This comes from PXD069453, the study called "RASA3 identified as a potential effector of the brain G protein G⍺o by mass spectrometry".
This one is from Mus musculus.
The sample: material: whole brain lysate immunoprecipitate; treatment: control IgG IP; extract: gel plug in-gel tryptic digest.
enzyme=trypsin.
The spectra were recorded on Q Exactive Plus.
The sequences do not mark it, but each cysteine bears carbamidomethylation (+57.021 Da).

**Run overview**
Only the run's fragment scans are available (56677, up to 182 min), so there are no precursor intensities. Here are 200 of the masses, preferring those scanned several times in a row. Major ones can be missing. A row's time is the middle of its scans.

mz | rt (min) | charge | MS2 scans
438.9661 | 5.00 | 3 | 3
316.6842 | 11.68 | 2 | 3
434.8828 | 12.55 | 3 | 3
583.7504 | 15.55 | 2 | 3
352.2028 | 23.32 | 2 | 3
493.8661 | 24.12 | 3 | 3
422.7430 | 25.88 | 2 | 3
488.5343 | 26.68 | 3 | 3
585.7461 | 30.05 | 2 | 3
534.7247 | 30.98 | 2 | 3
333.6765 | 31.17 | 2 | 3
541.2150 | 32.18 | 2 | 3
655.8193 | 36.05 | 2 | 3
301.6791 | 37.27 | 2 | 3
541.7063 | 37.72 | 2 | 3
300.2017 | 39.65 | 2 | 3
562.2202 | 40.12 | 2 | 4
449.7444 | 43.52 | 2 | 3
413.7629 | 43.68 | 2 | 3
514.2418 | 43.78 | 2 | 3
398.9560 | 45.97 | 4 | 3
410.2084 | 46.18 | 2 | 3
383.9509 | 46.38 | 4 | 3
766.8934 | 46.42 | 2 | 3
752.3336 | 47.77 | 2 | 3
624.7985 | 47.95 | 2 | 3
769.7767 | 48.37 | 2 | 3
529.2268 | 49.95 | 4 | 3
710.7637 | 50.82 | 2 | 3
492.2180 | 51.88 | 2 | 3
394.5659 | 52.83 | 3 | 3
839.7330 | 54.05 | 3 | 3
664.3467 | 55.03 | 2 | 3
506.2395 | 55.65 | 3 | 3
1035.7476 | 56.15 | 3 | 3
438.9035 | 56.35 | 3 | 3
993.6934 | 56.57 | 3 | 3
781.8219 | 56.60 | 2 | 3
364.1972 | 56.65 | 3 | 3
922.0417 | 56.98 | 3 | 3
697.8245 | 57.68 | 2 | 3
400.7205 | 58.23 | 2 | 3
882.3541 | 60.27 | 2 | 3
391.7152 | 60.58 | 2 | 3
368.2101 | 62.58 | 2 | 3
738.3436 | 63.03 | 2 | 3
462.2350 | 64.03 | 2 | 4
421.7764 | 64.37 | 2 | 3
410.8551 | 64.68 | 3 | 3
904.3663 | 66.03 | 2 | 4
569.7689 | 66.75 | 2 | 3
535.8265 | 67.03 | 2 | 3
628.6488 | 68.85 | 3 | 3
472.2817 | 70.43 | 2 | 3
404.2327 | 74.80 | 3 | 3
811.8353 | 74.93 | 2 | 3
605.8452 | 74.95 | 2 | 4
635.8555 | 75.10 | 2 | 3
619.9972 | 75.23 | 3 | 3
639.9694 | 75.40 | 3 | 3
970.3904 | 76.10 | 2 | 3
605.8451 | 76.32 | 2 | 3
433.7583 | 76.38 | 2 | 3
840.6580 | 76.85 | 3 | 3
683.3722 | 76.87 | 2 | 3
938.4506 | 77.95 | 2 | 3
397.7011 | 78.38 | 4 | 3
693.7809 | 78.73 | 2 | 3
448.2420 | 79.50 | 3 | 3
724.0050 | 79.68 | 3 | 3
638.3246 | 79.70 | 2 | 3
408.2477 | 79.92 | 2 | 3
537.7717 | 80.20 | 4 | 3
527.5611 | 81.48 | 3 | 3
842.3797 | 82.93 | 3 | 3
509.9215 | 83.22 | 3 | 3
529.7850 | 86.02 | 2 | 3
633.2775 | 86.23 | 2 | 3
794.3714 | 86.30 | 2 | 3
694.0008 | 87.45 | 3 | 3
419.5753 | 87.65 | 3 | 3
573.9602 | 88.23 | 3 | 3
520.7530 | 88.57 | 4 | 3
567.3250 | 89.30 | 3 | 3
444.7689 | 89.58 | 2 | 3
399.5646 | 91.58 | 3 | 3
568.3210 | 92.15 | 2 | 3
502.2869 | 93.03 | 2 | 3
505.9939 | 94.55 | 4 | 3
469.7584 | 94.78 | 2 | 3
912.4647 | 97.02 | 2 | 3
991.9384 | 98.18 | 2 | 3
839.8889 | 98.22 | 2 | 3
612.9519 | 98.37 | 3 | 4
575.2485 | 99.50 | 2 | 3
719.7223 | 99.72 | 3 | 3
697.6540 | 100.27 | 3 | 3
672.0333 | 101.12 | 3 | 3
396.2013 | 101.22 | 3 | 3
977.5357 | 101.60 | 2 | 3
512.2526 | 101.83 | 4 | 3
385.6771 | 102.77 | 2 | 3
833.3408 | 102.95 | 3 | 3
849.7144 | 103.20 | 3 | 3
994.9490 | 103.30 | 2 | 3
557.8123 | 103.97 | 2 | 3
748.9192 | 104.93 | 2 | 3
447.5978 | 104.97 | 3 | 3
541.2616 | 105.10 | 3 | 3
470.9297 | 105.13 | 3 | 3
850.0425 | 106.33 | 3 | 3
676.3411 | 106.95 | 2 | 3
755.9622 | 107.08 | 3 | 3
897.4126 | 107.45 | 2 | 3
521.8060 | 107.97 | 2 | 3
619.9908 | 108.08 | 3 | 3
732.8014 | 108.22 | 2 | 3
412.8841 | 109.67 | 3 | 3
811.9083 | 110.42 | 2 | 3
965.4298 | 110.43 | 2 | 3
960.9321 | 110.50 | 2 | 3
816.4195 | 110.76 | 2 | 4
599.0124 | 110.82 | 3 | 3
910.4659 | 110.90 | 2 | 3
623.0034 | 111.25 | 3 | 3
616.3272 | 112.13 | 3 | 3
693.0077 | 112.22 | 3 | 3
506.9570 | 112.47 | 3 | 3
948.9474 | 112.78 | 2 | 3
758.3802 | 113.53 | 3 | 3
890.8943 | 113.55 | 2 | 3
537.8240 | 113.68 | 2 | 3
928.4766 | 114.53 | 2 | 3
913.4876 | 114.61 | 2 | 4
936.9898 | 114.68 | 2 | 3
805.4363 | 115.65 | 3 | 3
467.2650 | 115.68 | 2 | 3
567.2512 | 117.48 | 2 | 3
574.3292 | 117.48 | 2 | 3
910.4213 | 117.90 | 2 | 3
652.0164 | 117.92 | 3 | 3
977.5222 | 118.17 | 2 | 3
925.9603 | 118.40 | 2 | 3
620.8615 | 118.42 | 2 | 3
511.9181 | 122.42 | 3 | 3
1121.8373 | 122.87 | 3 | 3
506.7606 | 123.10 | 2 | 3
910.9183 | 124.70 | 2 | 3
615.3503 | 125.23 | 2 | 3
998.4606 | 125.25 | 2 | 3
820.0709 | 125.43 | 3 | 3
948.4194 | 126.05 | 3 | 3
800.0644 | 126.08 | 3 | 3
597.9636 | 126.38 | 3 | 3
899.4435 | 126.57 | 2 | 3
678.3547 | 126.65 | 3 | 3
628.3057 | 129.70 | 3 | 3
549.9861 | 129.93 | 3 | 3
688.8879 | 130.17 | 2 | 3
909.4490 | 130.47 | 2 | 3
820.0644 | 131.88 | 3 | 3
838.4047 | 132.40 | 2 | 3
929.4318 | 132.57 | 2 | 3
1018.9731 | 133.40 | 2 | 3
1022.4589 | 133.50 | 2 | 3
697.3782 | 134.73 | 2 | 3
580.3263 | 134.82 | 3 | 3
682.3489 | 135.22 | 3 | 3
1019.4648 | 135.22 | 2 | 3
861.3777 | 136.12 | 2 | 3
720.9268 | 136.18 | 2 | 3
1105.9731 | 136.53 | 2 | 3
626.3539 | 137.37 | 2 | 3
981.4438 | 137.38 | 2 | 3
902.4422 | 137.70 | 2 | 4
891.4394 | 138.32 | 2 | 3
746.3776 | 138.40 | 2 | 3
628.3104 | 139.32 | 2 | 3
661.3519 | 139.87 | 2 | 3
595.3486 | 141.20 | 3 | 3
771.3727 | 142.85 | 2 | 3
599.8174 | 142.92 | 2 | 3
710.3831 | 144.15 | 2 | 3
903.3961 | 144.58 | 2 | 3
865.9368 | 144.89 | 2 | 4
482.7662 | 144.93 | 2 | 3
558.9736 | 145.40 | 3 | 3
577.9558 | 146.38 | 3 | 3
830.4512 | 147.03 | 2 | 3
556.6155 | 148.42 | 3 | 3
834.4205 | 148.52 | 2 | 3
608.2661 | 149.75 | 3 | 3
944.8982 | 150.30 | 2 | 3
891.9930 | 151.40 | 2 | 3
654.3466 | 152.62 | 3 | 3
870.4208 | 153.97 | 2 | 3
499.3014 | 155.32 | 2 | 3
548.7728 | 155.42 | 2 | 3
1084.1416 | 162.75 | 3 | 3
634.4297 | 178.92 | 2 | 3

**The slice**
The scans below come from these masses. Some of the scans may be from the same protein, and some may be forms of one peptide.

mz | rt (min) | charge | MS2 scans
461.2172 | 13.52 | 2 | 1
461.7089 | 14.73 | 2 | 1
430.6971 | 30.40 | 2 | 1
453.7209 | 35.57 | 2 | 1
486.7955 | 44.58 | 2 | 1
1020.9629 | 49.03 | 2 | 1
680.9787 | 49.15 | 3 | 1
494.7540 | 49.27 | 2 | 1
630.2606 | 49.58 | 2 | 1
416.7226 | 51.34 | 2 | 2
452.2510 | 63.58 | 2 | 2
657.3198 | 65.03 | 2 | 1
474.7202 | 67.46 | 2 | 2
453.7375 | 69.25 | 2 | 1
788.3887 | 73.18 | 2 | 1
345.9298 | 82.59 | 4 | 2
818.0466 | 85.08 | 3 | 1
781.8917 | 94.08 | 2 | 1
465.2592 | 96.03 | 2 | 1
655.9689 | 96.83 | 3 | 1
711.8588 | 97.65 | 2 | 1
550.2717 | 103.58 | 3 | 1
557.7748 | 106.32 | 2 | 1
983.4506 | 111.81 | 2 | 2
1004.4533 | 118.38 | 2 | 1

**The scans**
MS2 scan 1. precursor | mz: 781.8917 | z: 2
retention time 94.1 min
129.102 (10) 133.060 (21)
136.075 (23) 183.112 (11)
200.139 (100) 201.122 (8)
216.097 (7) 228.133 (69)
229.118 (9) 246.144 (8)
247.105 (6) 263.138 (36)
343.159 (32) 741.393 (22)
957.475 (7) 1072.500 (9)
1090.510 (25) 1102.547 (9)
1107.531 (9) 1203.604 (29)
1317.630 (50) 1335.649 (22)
Explained peaks: 133.060 = y1 | 246.144 = y2 | 1107.531 = y9 | 1335.649 = y11 | 228.133 = b2 | 343.159 = b3 | 741.393 = b6 | 1102.547 = b9 | 1203.604 = b10 | 1317.630 = b11 | 229.118 = y2-NH3 | 1090.510 = y9-NH3 | 200.139 = a2 | 216.097 = int TN | 136.075 = immonium Y
Suggested sequence: NLDIERPTYTNLN (secure, 99%)
Source protein: Tubulin alpha-1A chain (Tuba1a, P68369) (or a close relative)

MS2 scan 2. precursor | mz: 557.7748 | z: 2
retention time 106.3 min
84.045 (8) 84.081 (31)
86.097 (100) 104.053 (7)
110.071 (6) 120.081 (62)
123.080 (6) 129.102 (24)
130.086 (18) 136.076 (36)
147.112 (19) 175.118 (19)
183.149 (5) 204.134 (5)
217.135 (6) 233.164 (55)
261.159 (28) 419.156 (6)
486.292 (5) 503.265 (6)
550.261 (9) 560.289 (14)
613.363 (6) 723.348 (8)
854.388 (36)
Explained peaks: 147.112 = y1 | 204.134 = y2 | 503.265 = y5 | 560.289 = y6 | 723.348 = y7 | 854.388 = y8 | 261.159 = b2 | 129.102 = y1-H2O | 130.086 = y1-NH3 | 233.164 = a2 | 84.081 = immonium K-NH3 | 86.097 = immonium L/I | 104.053 = immonium M | 120.081 = immonium F | 136.076 = immonium Y
Suggested sequence: LFMYGPMAGK (secure, 99%)
Source protein: DmX-like protein 1 (Dmxl1, Q6PNC0)

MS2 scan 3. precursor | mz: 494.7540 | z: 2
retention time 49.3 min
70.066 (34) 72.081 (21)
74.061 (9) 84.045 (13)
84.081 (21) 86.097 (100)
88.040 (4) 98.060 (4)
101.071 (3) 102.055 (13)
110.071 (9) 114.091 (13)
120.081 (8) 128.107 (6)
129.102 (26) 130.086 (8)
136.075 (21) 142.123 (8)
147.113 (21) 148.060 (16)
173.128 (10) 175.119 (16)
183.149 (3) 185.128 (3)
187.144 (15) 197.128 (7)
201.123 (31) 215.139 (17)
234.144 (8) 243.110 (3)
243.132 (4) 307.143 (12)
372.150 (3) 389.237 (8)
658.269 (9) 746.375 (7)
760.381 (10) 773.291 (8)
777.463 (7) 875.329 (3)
Explained peaks: -
Suggested sequence: unknown

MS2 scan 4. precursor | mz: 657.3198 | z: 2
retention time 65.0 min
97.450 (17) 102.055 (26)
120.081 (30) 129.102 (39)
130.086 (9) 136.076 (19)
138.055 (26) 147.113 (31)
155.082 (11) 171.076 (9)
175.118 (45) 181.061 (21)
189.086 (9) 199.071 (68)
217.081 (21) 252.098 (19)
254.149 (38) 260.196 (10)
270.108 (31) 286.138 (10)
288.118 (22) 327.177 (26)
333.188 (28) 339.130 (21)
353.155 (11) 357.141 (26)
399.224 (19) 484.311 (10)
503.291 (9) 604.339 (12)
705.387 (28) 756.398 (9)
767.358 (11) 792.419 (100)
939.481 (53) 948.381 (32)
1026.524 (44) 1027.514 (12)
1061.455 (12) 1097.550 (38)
Explained peaks: 175.118 = y1 | 333.188 = y3 | 503.291 = y5 | 604.339 = y6 | 705.387 = y7 | 792.419 = y8 | 939.481 = y9 | 1026.524 = y10 | 1097.550 = y11 | 217.081 = b2 | 288.118 = b3 | 199.071 = b2-H2O | 270.108 = b3-H2O | 357.141 = b4-H2O | 102.055 = a1 | 189.086 = a2 | 120.081 = immonium F
Suggested sequence: [Acetyl]-SSASFSTTAVSAR (favoured, 80%)
Source protein: Syntaxin-binding protein 1 (Stxbp1, O08599), if the peptide is right

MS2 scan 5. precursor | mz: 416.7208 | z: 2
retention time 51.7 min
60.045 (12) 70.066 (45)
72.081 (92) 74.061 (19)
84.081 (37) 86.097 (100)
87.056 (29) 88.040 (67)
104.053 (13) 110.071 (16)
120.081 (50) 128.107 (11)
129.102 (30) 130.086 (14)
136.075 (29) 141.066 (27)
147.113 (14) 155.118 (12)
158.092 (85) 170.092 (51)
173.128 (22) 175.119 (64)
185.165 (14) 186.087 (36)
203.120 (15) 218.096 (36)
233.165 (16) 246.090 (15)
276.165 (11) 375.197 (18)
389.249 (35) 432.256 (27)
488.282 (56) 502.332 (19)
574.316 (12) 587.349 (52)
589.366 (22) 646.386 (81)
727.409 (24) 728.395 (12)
Explained peaks: 175.119 = y1 | 375.197 = y3 | 488.282 = y4 | 587.349 = y5 | 246.090 = b2 | 158.092 = y1-NH3 | 87.056 = a1 | 218.096 = a2 | 72.081 = immonium V | 86.097 = immonium L/I | 104.053 = immonium M
Suggested sequence: NMVLAER (probable, 95%)
Source protein: Trafficking protein particle complex 8 (Trappc8, A0A286YCX6)

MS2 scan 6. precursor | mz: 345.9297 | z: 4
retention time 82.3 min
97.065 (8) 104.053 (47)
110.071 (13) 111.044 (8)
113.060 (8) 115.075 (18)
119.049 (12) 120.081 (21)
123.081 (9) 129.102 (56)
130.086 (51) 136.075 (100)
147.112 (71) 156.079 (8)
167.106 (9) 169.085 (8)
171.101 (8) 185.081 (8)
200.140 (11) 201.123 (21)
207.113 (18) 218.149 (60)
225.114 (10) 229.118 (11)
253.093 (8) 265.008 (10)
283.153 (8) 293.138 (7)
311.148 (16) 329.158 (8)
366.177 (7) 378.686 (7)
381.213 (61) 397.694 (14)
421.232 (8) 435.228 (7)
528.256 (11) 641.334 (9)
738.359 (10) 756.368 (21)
Explained peaks: 147.112 = y1 | 218.149 = y2 | 381.213 = y3 | 229.118 = b2 | 366.177 = b3 | 641.334 = b5 | 756.368 = b6 | 378.686 = b6 2+ | 435.228 = b7 2+ | 129.102 = y1-H2O | 130.086 = y1-NH3 | 200.140 = y2-H2O | 738.359 = b6-H2O | 201.123 = a2 | 253.093 = int DH | 528.256 = int DHKF | 104.053 = immonium M | 110.071 = immonium H | 120.081 = immonium F | 136.075 = immonium Y
Suggested sequence: LDHKFDLMYAK (secure, 99%)
Source protein: Tubulin alpha-1A chain (Tuba1a, P68369) (or a close relative)

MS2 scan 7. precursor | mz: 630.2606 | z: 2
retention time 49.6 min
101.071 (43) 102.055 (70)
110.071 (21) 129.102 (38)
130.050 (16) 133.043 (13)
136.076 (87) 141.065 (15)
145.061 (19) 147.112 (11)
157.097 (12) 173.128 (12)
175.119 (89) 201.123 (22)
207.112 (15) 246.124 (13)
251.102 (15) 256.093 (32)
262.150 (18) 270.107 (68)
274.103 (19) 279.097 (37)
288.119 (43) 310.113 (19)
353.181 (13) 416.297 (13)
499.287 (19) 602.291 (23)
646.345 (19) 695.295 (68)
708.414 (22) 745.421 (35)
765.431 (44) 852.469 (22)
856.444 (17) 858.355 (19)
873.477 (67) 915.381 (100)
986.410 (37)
Explained peaks: 175.119 = y1 | 262.150 = y2 | 695.295 = y5 | 858.355 = y6 | 915.381 = y7 | 986.410 = y8 | 145.061 = b2 | 274.103 = b3 | 256.093 = b3-H2O | 270.107 = int SEA-H2O | 288.119 = int SEA | 102.055 = immonium E | 133.043 = immonium C(cam) | 136.076 = immonium Y
Suggested sequence: GSEAGYCCLSR (secure, 99%)
Source protein: Long-chain-fatty-acid--CoA ligase ACSBG1 (Acsbg1, Q99PU5)

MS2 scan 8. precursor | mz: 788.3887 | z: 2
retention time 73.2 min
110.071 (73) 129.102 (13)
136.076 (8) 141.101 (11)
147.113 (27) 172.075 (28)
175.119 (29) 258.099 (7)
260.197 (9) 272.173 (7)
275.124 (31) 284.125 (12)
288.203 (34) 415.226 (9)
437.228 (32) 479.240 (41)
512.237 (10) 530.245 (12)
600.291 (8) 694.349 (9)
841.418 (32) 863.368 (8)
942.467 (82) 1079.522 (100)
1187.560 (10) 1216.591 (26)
Explained peaks: -
Suggested sequence: no confident match

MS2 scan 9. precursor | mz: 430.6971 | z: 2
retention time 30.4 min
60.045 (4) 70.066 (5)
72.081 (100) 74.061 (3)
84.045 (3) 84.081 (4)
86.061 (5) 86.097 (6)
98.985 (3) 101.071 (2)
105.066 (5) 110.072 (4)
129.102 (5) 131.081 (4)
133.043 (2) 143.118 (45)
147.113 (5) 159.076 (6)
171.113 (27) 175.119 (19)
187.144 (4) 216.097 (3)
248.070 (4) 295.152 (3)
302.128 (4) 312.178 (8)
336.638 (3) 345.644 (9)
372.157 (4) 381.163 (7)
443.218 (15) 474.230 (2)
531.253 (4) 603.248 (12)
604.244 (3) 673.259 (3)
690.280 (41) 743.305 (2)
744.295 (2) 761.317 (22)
Explained peaks: 175.119 = y1 | 312.178 = y2 | 443.218 = y3 | 603.248 = y4 | 302.128 = y4 2+ | 690.280 = y5 | 345.644 = y5 2+ | 761.317 = y6 | 381.163 = y6 2+ | 171.113 = b2 | 295.152 = y2-NH3 | 673.259 = y5-NH3 | 336.638 = y5-H2O 2+ | 743.305 = y6-H2O | 744.295 = y6-NH3 | 372.157 = y6-H2O 2+ | 143.118 = a2 | 131.081 = int AS-CO | 159.076 = int AS | 248.070 = int SC | 60.045 = immonium S | 72.081 = immonium V | 110.072 = immonium H | 133.043 = immonium C(cam)
Suggested sequence: VASCMHR (secure, 99%)
Source protein: Calcium/calmodulin-dependent protein kinase type II subunit alpha (Camk2a, P11798)

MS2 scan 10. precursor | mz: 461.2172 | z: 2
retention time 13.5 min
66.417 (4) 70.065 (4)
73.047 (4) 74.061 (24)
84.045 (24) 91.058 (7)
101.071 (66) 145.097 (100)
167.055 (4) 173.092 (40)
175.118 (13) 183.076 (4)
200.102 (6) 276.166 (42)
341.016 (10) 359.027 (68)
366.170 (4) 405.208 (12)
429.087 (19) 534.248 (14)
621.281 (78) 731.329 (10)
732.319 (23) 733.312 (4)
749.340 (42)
Explained peaks: 175.118 = y1 | 276.166 = y2 | 405.208 = y3 | 534.248 = y4 | 621.281 = y5 | 749.340 = y6 | 173.092 = b2 | 731.329 = y6-H2O | 732.319 = y6-NH3 | 366.170 = y6-H2O 2+ | 74.061 = a1 | 145.097 = a2 | 200.102 = int AQ | 84.045 = immonium E-H2O | 101.071 = immonium Q
Suggested sequence: TAQSEETR (secure, 99%)
Source protein: Calcium/calmodulin-dependent protein kinase type II subunit alpha (Camk2a, P11798)

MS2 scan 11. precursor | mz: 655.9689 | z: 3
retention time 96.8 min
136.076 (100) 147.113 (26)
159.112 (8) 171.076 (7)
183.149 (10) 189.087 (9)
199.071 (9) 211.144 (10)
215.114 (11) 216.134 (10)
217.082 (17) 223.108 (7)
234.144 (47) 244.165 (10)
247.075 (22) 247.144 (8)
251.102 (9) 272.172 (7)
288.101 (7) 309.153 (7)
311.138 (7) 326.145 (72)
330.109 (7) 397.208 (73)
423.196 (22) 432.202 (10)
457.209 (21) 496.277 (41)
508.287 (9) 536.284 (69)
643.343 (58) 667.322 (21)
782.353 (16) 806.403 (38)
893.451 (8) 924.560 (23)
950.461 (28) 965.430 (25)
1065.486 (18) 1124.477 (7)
Explained peaks: 147.113 = y1 | 234.144 = y2 | 397.208 = y3 | 496.277 = y4 | 643.343 = y5 | 806.403 = y6 | 950.461 = y8 | 1065.486 = y9 | 216.134 = y2-H2O | 199.071 = b2-NH3 | 326.145 = b3-H2O | 423.196 = b4-H2O | 536.284 = b5-H2O | 667.322 = b6-H2O | 782.353 = b7-H2O | 183.149 = int PI-CO | 189.087 = int DT-CO | 211.144 = int PI | 217.082 = int DT | 223.108 = int SY-CO | 247.075 = int MD | 247.144 = int FV | 251.102 = int SY | 311.138 = int YF | 457.209 = int PIMD | 136.076 = immonium Y
Suggested sequence: NTQPIMDTDGSYFVYSK (secure, 99%)
Source protein: Ig gamma-1 chain C region, membrane-bound form (Ighg1, P01869) (or a close relative)

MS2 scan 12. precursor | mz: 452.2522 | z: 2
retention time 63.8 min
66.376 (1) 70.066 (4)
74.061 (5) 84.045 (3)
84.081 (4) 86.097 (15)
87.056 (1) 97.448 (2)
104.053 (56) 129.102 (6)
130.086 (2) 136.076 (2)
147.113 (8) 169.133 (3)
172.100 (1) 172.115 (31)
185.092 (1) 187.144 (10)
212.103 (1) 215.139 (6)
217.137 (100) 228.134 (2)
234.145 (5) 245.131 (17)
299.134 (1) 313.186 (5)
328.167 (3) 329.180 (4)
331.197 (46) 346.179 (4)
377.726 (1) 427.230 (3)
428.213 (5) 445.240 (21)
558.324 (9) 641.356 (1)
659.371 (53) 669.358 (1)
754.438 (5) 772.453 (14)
Explained peaks: 147.113 = y1 | 234.145 = y2 | 331.197 = y3 | 445.240 = y4 | 558.324 = y5 | 659.371 = y6 | 772.453 = y7 | 245.131 = b2 | 346.179 = b3 | 129.102 = y1-H2O | 130.086 = y1-NH3 | 313.186 = y3-H2O | 427.230 = y4-H2O | 428.213 = y4-NH3 | 641.356 = y6-H2O | 754.438 = y7-H2O | 377.726 = y7-H2O 2+ | 328.167 = b3-H2O | 217.137 = a2 | 185.092 = int PS | 187.144 = int LT-CO | 212.103 = int NP | 215.139 = int LT | 228.134 = int IN | 299.134 = int NPS | 329.180 = int TIN | 70.066 = immonium P | 74.061 = immonium T | 84.081 = immonium K-NH3 | 86.097 = immonium L/I | 87.056 = immonium N | 104.053 = immonium M
Suggested sequence: MLTINPSK (secure, 99%)
Source protein: Calcium/calmodulin-dependent protein kinase type II subunit alpha (Camk2a, P11798)

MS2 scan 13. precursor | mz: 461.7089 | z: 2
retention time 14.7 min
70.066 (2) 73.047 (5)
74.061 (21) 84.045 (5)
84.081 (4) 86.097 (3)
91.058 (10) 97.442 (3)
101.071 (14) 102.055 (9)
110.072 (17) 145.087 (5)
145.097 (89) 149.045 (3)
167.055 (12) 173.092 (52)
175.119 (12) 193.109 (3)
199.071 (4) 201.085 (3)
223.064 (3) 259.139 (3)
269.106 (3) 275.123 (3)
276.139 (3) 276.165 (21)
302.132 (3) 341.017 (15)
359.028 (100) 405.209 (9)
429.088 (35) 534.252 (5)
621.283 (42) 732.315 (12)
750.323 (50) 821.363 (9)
Compared with scan 10, this peptide measures about 0.98 Da heavier. Shared peaks include scan 10's b2, y1, y2, y3, y4 and y5. Moved by the same mass: scan 10's y6 to 750.323.
Explained peaks: 175.119 = y1 | 276.165 = y2 | 405.209 = y3 | 534.252 = y4 | 621.283 = y5 | 750.323 = y6 | 821.363 = y7 | 173.092 = b2 | 302.132 = b3 | 259.139 = y2-NH3 | 732.315 = y6-H2O | 74.061 = a1 | 145.097 = a2 | 201.085 = int AQ[Deamidated] | 84.045 = immonium E-H2O | 102.055 = immonium E
Suggested sequence: TAQ[Deamidated]SEETR (secure, 99%)
Source protein: Calcium/calmodulin-dependent protein kinase type II subunit alpha (Camk2a, P11798)

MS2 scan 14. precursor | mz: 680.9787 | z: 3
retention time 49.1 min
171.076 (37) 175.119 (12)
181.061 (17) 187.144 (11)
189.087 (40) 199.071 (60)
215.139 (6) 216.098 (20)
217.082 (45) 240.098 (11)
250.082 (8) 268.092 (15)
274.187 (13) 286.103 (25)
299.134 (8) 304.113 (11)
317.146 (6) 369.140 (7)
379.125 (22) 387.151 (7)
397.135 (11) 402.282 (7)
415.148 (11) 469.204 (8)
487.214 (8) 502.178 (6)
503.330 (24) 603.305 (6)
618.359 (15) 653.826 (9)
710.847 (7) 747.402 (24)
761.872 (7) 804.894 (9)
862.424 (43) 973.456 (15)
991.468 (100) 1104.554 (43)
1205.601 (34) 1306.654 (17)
Explained peaks: 175.119 = y1 | 274.187 = y2 | 402.282 = y3 | 503.330 = y4 | 618.359 = y5 | 747.402 = y6 | 862.424 = y7 | 991.468 = y8 | 1104.554 = y9 | 1205.601 = y10 | 603.305 = y10 2+ | 1306.654 = y11 | 653.826 = y11 2+ | 710.847 = y12 2+ | 804.894 = y14 2+ | 217.082 = b2 | 304.113 = b3 | 973.456 = y8-H2O | 199.071 = b2-H2O | 286.103 = b3-H2O | 415.148 = b4-H2O | 502.178 = b5-H2O | 189.087 = a2 | 187.144 = int TI-CO | 215.139 = int TI | 216.098 = int TN | 299.134 = int TNT-H2O | 317.146 = int TNT
Suggested sequence: ESSESTNTTIEDEDTKVR (secure, 99%)
Source protein: Calcium/calmodulin-dependent protein kinase type II subunit alpha (Camk2a, P11798)

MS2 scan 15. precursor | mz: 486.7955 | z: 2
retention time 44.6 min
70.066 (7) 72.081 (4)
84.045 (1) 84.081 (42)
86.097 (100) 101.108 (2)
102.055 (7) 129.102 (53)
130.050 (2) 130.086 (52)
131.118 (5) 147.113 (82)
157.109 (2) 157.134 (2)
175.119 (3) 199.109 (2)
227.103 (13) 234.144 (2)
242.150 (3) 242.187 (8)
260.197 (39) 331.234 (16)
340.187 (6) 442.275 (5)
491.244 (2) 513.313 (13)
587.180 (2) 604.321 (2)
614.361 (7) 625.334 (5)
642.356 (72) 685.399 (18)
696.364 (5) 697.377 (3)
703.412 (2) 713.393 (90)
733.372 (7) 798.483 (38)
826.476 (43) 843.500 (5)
Explained peaks: 147.113 = y1 | 260.197 = y2 | 331.234 = y3 | 442.275 = b4 | 513.313 = b5 | 642.356 = b6 | 713.393 = b7 | 826.476 = b8 | 129.102 = y1-H2O | 130.086 = y1-NH3 | 242.187 = y2-H2O | 625.334 = b6-NH3 | 696.364 = b7-NH3 | 614.361 = a6 | 685.399 = a7 | 798.483 = a8 | 84.045 = immonium E-H2O | 84.081 = immonium K-NH3 | 86.097 = immonium L/I | 101.108 = immonium K | 102.055 = immonium E
Suggested sequence: RITAAEALK (secure, 99%)
Source protein: Calcium/calmodulin-dependent protein kinase type II subunit alpha (Camk2a, P11798)

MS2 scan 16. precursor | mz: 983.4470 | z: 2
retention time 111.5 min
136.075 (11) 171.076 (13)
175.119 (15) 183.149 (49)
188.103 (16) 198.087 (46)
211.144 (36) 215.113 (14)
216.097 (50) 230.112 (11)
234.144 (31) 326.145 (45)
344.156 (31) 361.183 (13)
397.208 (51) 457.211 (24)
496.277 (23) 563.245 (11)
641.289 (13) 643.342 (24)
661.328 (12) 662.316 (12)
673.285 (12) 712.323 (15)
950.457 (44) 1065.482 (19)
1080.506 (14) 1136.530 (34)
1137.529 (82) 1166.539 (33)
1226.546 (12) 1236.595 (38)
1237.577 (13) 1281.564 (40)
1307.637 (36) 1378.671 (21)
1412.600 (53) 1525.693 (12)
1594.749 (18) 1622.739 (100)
Same neutral mass as scan 11, at another charge, but 15 min later. Recurring here: that scan's y2, y3, y4, y5, y8 and y9.
Explained peaks: 234.144 = y2 | 397.208 = y3 | 496.277 = y4 | 643.342 = y5 | 950.457 = y8 | 1065.482 = y9 | 1166.539 = y10 | 1281.564 = y11 | 641.289 = y11 2+ | 1412.600 = y12 | 1525.693 = y13 | 1622.739 = y14 | 216.097 = b2 | 344.156 = b3 | 198.087 = b2-H2O | 326.145 = b3-H2O | 188.103 = a2 | 183.149 = int PI-CO | 211.144 = int PI | 230.112 = int TQ | 457.211 = int PIMD | 673.285 = int PIMDTD | 136.075 = immonium Y
Suggested sequence: NTQPIMDTDGSYFVYSK (secure, 99%)
Source protein: Ig gamma-1 chain C region, membrane-bound form (Ighg1, P01869) (or a close relative)

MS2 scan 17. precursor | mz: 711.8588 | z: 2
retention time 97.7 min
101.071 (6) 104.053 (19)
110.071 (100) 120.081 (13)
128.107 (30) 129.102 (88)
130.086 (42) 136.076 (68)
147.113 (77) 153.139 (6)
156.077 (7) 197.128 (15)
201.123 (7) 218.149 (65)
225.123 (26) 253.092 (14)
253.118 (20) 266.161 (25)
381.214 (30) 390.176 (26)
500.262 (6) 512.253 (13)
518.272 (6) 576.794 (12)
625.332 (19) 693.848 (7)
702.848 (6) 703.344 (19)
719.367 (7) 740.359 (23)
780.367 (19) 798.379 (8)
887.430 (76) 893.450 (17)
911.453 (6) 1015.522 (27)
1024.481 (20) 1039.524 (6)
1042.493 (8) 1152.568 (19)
Against scan 6, the neutral mass is about 42.01 Da heavier. The peaks in common include scan 6's y1, y2 and y3. Moved by the same mass: that scan's b6 to 798.379.
Explained peaks: 147.113 = y1 | 218.149 = y2 | 381.214 = y3 | 512.253 = y4 | 625.332 = y5 | 740.359 = y6 | 887.430 = y7 | 1015.522 = y8 | 1152.568 = y9 | 576.794 = y9 2+ | 798.379 = b6 | 911.453 = b7 | 1042.493 = b8 | 129.102 = y1-H2O | 130.086 = y1-NH3 | 201.123 = y2-NH3 | 253.118 = b2-H2O | 390.176 = b3-H2O | 518.272 = b4-H2O | 780.367 = b6-H2O | 893.450 = b7-H2O | 1024.481 = b8-H2O | 128.107 = a1 | 702.848 = prec-H2O 2+ | 703.344 = prec-NH3 2+ | 253.092 = int DH | 266.161 = int HK | 104.053 = immonium M | 110.071 = immonium H | 120.081 = immonium F | 136.076 = immonium Y
Suggested sequence: [Acetyl]-LDHKFDLMYAK (favoured, 70%)
Source protein: Tubulin alpha-1A chain (Tuba1a, P68369) (or a close relative), if the peptide is right

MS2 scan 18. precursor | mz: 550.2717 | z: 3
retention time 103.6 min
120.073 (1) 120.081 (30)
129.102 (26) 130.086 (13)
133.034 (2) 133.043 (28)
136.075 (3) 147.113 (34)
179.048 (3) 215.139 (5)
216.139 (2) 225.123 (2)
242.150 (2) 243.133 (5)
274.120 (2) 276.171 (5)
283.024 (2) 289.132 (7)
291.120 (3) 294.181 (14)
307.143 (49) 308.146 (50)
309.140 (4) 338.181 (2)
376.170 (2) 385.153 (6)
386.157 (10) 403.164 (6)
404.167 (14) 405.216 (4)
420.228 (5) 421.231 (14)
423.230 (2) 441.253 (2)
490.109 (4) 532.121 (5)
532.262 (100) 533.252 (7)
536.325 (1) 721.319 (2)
Explained peaks: -
Suggested sequence: not identified

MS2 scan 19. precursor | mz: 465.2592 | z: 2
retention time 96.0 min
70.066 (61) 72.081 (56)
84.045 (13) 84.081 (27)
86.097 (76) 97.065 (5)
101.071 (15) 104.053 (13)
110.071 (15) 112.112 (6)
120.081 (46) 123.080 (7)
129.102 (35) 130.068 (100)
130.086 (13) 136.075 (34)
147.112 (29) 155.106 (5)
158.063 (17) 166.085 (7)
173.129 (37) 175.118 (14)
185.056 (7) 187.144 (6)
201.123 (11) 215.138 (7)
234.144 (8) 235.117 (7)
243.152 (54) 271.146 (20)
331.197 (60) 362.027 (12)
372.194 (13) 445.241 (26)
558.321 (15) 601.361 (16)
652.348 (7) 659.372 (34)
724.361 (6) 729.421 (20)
Against scan 12, the neutral mass is about 26.01 Da heavier. Recurring here: that scan's y1, y2, y3, y4, y5 and y6. Moved by the same mass: that scan's b2 to 271.146, b3 to 372.194.
Explained peaks: 147.112 = y1 | 234.144 = y2 | 331.197 = y3 | 445.241 = y4 | 558.321 = y5 | 659.372 = y6 | 158.063 = b1 | 271.146 = b2 | 372.194 = b3 | 129.102 = y1-H2O | 130.086 = y1-NH3 | 130.068 = a1 | 243.152 = a2 | 187.144 = int LT-CO | 215.138 = int LT | 70.066 = immonium P | 84.081 = immonium K-NH3 | 86.097 = immonium L/I | 104.053 = immonium M
Suggested sequence: [Delta:H(2)C(2)]-MLTINPSK (probable, 90%)
Source protein: Calcium/calmodulin-dependent protein kinase type II subunit alpha (Camk2a, P11798)

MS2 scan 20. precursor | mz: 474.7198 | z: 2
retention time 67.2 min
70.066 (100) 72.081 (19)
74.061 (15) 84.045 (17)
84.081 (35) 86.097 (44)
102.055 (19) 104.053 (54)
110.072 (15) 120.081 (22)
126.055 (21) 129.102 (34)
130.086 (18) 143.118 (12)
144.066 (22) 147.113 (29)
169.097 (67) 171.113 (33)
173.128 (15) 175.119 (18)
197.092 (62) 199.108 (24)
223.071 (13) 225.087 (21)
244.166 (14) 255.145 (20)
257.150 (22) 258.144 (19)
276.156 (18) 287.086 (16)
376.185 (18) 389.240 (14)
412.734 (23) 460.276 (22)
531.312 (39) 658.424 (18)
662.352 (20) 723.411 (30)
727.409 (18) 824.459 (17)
Explained peaks: 147.113 = y1 | 276.156 = y2 | 389.240 = y3 | 460.276 = y4 | 531.312 = y5 | 662.352 = y6 | 287.086 = b2 | 129.102 = y1-H2O | 130.086 = y1-NH3 | 258.144 = y2-H2O | 144.066 = a1 | 84.045 = immonium E-H2O | 84.081 = immonium K-NH3 | 86.097 = immonium L/I | 102.055 = immonium E | 104.053 = immonium M
Suggested sequence: [Acetyl]-EDMAALEK (probable, 90%)
Source protein: Tubulin alpha-1A chain (Tuba1a, P68369) (or a close relative)

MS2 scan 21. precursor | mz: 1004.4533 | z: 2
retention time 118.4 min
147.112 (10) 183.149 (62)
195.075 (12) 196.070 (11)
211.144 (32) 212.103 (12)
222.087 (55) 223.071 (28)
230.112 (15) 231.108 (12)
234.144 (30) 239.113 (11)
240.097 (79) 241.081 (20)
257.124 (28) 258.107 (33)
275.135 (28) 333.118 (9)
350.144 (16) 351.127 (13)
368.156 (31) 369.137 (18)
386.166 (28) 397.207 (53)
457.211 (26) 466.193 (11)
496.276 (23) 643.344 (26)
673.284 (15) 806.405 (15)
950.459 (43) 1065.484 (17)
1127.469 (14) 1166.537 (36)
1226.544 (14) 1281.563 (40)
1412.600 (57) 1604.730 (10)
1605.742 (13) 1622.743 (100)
Compared with scan 11, this peptide measures about 42.01 Da heavier. Recurring here: scan 11's y1, y2, y3, y4, y5, y6, y8 and y9.
Explained peaks: 147.112 = y1 | 234.144 = y2 | 397.207 = y3 | 496.276 = y4 | 643.344 = y5 | 806.405 = y6 | 950.459 = y8 | 1065.484 = y9 | 1166.537 = y10 | 1281.563 = y11 | 1412.600 = y12 | 1622.743 = y14 | 258.107 = b2 | 386.166 = b3 | 1604.730 = y14-H2O | 240.097 = b2-H2O | 241.081 = b2-NH3 | 368.156 = b3-H2O | 369.137 = b3-NH3 | 466.193 = b4-NH3 | 230.112 = a2 | 183.149 = int PI-CO | 211.144 = int PI | 457.211 = int PIMD | 673.284 = int PIMDTD | 1605.742 = y14-H2O M+1
Suggested sequence: [Acetyl]-NTQPIMDTDGSYFVYSK (favoured, 70%)
Source protein: Ig gamma-1 chain C region, membrane-bound form (Ighg1, P01869) (or a close relative), if the peptide is right

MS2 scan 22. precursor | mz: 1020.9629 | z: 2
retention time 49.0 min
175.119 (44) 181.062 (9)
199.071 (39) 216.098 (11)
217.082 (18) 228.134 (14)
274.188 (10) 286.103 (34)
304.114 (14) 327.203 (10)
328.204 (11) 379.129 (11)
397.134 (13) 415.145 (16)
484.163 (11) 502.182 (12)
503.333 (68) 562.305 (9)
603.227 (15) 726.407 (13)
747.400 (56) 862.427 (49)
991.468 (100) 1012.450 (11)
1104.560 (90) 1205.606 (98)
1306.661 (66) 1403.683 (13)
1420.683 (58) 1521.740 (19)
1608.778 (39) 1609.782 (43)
The same neutral mass as scan 14, in a different charge state and at about the same time. Recurring here: that scan's y2, y4, y6, y7, y8, y9, y10 and y11.
Explained peaks: 175.119 = y1 | 274.188 = y2 | 503.333 = y4 | 747.400 = y6 | 862.427 = y7 | 991.468 = y8 | 1104.560 = y9 | 1205.606 = y10 | 1306.661 = y11 | 1420.683 = y12 | 1521.740 = y13 | 1608.778 = y14 | 217.082 = b2 | 304.114 = b3 | 1403.683 = y12-NH3 | 199.071 = b2-H2O | 286.103 = b3-H2O | 415.145 = b4-H2O | 502.182 = b5-H2O | 603.227 = b6-H2O | 1012.450 = prec-NH3 2+ | 216.098 = int TN | 1609.782 = y14 M+1
Suggested sequence: ESSESTNTTIEDEDTKVR (secure, 99%)
Source protein: Calcium/calmodulin-dependent protein kinase type II subunit alpha (Camk2a, P11798)

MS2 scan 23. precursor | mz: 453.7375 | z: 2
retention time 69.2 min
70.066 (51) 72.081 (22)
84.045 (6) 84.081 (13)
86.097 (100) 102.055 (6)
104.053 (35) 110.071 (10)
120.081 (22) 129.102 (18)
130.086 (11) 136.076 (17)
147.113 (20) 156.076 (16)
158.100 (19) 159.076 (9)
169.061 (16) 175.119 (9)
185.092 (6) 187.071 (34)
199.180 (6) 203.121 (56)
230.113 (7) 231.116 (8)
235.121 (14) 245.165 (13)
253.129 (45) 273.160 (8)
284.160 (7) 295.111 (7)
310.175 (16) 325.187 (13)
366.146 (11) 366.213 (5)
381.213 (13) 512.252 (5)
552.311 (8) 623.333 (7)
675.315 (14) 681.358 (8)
Explained peaks: 156.076 = y1 | 253.129 = y2 | 366.213 = y3 | 552.311 = y5 | 325.187 = y6 2+ | 187.071 = b2 | 235.121 = y2-H2O | 169.061 = b2-H2O | 102.055 = a1 | 159.076 = a2 | 230.113 = a3 | 185.092 = int PS | 284.160 = int PSV | 70.066 = immonium P | 72.081 = immonium V | 86.097 = immonium L/I | 110.071 = immonium H
Suggested sequence: [Acetyl]-SGAPSVLPH (probable, 85%)
Source protein: Calcium/calmodulin-dependent protein kinase type II subunit alpha (Camk2a, P11798)

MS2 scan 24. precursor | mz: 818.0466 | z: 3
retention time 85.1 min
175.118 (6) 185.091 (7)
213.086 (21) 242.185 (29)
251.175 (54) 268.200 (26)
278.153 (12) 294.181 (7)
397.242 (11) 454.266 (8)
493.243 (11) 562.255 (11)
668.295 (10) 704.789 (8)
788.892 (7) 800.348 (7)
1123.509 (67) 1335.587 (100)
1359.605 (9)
Explained peaks: 294.181 = y2 | 278.153 = y4 2+ | 493.243 = y7 2+ | 1123.509 = b9 | 562.255 = b9 2+
Suggested sequence: EMMRVVDDFNNNMLWFNFK with an M+2 precursor (outside chance, 25%); else LIGHRQRSYCSPQACSCSQR with an M+1 precursor (outside chance, 10%)
The evidence is split between these peptides.
Source protein: Adenylate cyclase type 9 (Adcy9, P51830), if the peptide is right

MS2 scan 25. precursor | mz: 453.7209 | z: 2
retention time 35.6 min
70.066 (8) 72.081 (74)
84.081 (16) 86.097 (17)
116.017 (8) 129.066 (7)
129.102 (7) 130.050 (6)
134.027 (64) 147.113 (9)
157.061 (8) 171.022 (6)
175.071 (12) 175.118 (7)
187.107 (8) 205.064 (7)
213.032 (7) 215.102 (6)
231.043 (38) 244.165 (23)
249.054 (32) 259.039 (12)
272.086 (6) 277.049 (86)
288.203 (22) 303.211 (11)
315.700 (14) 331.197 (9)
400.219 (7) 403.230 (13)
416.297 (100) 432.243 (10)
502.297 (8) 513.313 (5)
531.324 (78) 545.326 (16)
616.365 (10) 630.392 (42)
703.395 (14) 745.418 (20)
Explained peaks: 175.118 = y1 | 303.211 = y2 | 416.297 = y3 | 531.324 = y4 | 513.313 = y4-H2O | 84.081 = immonium K-NH3 | 86.097 = immonium L/I
Suggested sequence: [Acetyl]-M[Oxidation]ADDLKR (secure, 98%)
Source protein: Ragulator complex protein LAMTOR3 (Lamtor3, O88653)

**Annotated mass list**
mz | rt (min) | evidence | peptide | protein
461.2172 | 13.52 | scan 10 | TAQSEETR | Camk2a
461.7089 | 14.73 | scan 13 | TAQ[Deamidated]SEETR | Camk2a
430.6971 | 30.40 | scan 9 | VASCMHR | Camk2a
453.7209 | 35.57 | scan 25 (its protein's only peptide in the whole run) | [Acetyl]-M[Oxidation]ADDLKR | Lamtor3 (rests on one peptide)
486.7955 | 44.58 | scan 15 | RITAAEALK | Camk2a
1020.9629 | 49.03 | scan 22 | ESSESTNTTIEDEDTKVR | Camk2a
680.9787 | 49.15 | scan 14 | ESSESTNTTIEDEDTKVR | Camk2a
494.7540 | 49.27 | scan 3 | unlabelled | -
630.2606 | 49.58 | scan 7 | GSEAGYCCLSR | Acsbg1
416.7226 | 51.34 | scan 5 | NMVLAER | Trappc8
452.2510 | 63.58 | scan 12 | MLTINPSK | Camk2a
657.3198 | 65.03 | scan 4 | [Acetyl]-SSASFSTTAVSAR (uncertain) | Stxbp1, if the peptide is right
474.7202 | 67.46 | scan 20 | [Acetyl]-EDMAALEK | Tuba1a (or a close relative)
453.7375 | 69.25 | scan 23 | [Acetyl]-SGAPSVLPH | Camk2a
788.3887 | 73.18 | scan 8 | unlabelled | -
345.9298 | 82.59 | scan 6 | LDHKFDLMYAK | Tuba1a (or a close relative)
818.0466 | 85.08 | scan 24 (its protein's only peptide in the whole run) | EMMRVVDDFNNNMLWFNFK with an M+2 precursor (only a guess) | Adcy9, if the peptide is right (rests on one peptide)
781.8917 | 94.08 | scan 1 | NLDIERPTYTNLN | Tuba1a (or a close relative)
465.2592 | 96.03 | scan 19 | [Delta:H(2)C(2)]-MLTINPSK | Camk2a
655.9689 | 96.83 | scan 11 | NTQPIMDTDGSYFVYSK | Ighg1 (or a close relative)
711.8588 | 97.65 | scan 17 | [Acetyl]-LDHKFDLMYAK (uncertain) | Tuba1a (or a close relative), if the peptide is right
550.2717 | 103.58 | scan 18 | unlabelled | -
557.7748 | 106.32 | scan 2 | LFMYGPMAGK | Dmxl1
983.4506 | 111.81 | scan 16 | NTQPIMDTDGSYFVYSK | Ighg1 (or a close relative)
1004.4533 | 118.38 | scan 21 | [Acetyl]-NTQPIMDTDGSYFVYSK (uncertain) | Ighg1 (or a close relative), if the peptide is right

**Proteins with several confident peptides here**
- Scans 1, 6 and 20: 3 peptides of Tubulin alpha-1A chain (Tuba1a, P68369). These scans cover residues 216-228, 391-401 and 423-430 of its 451 residues. Each could also come from a close relative. Scan 17 may belong here too.
- Scans 9, 10, 12, 13, 14, 15, 19, 22 and 23: 6 peptides of Calcium/calmodulin-dependent protein kinase type II subunit alpha (Camk2a, P11798). These scans cover residues 251-267, 277-283, 329-346, 446-453 and 470-478 of its 478 residues.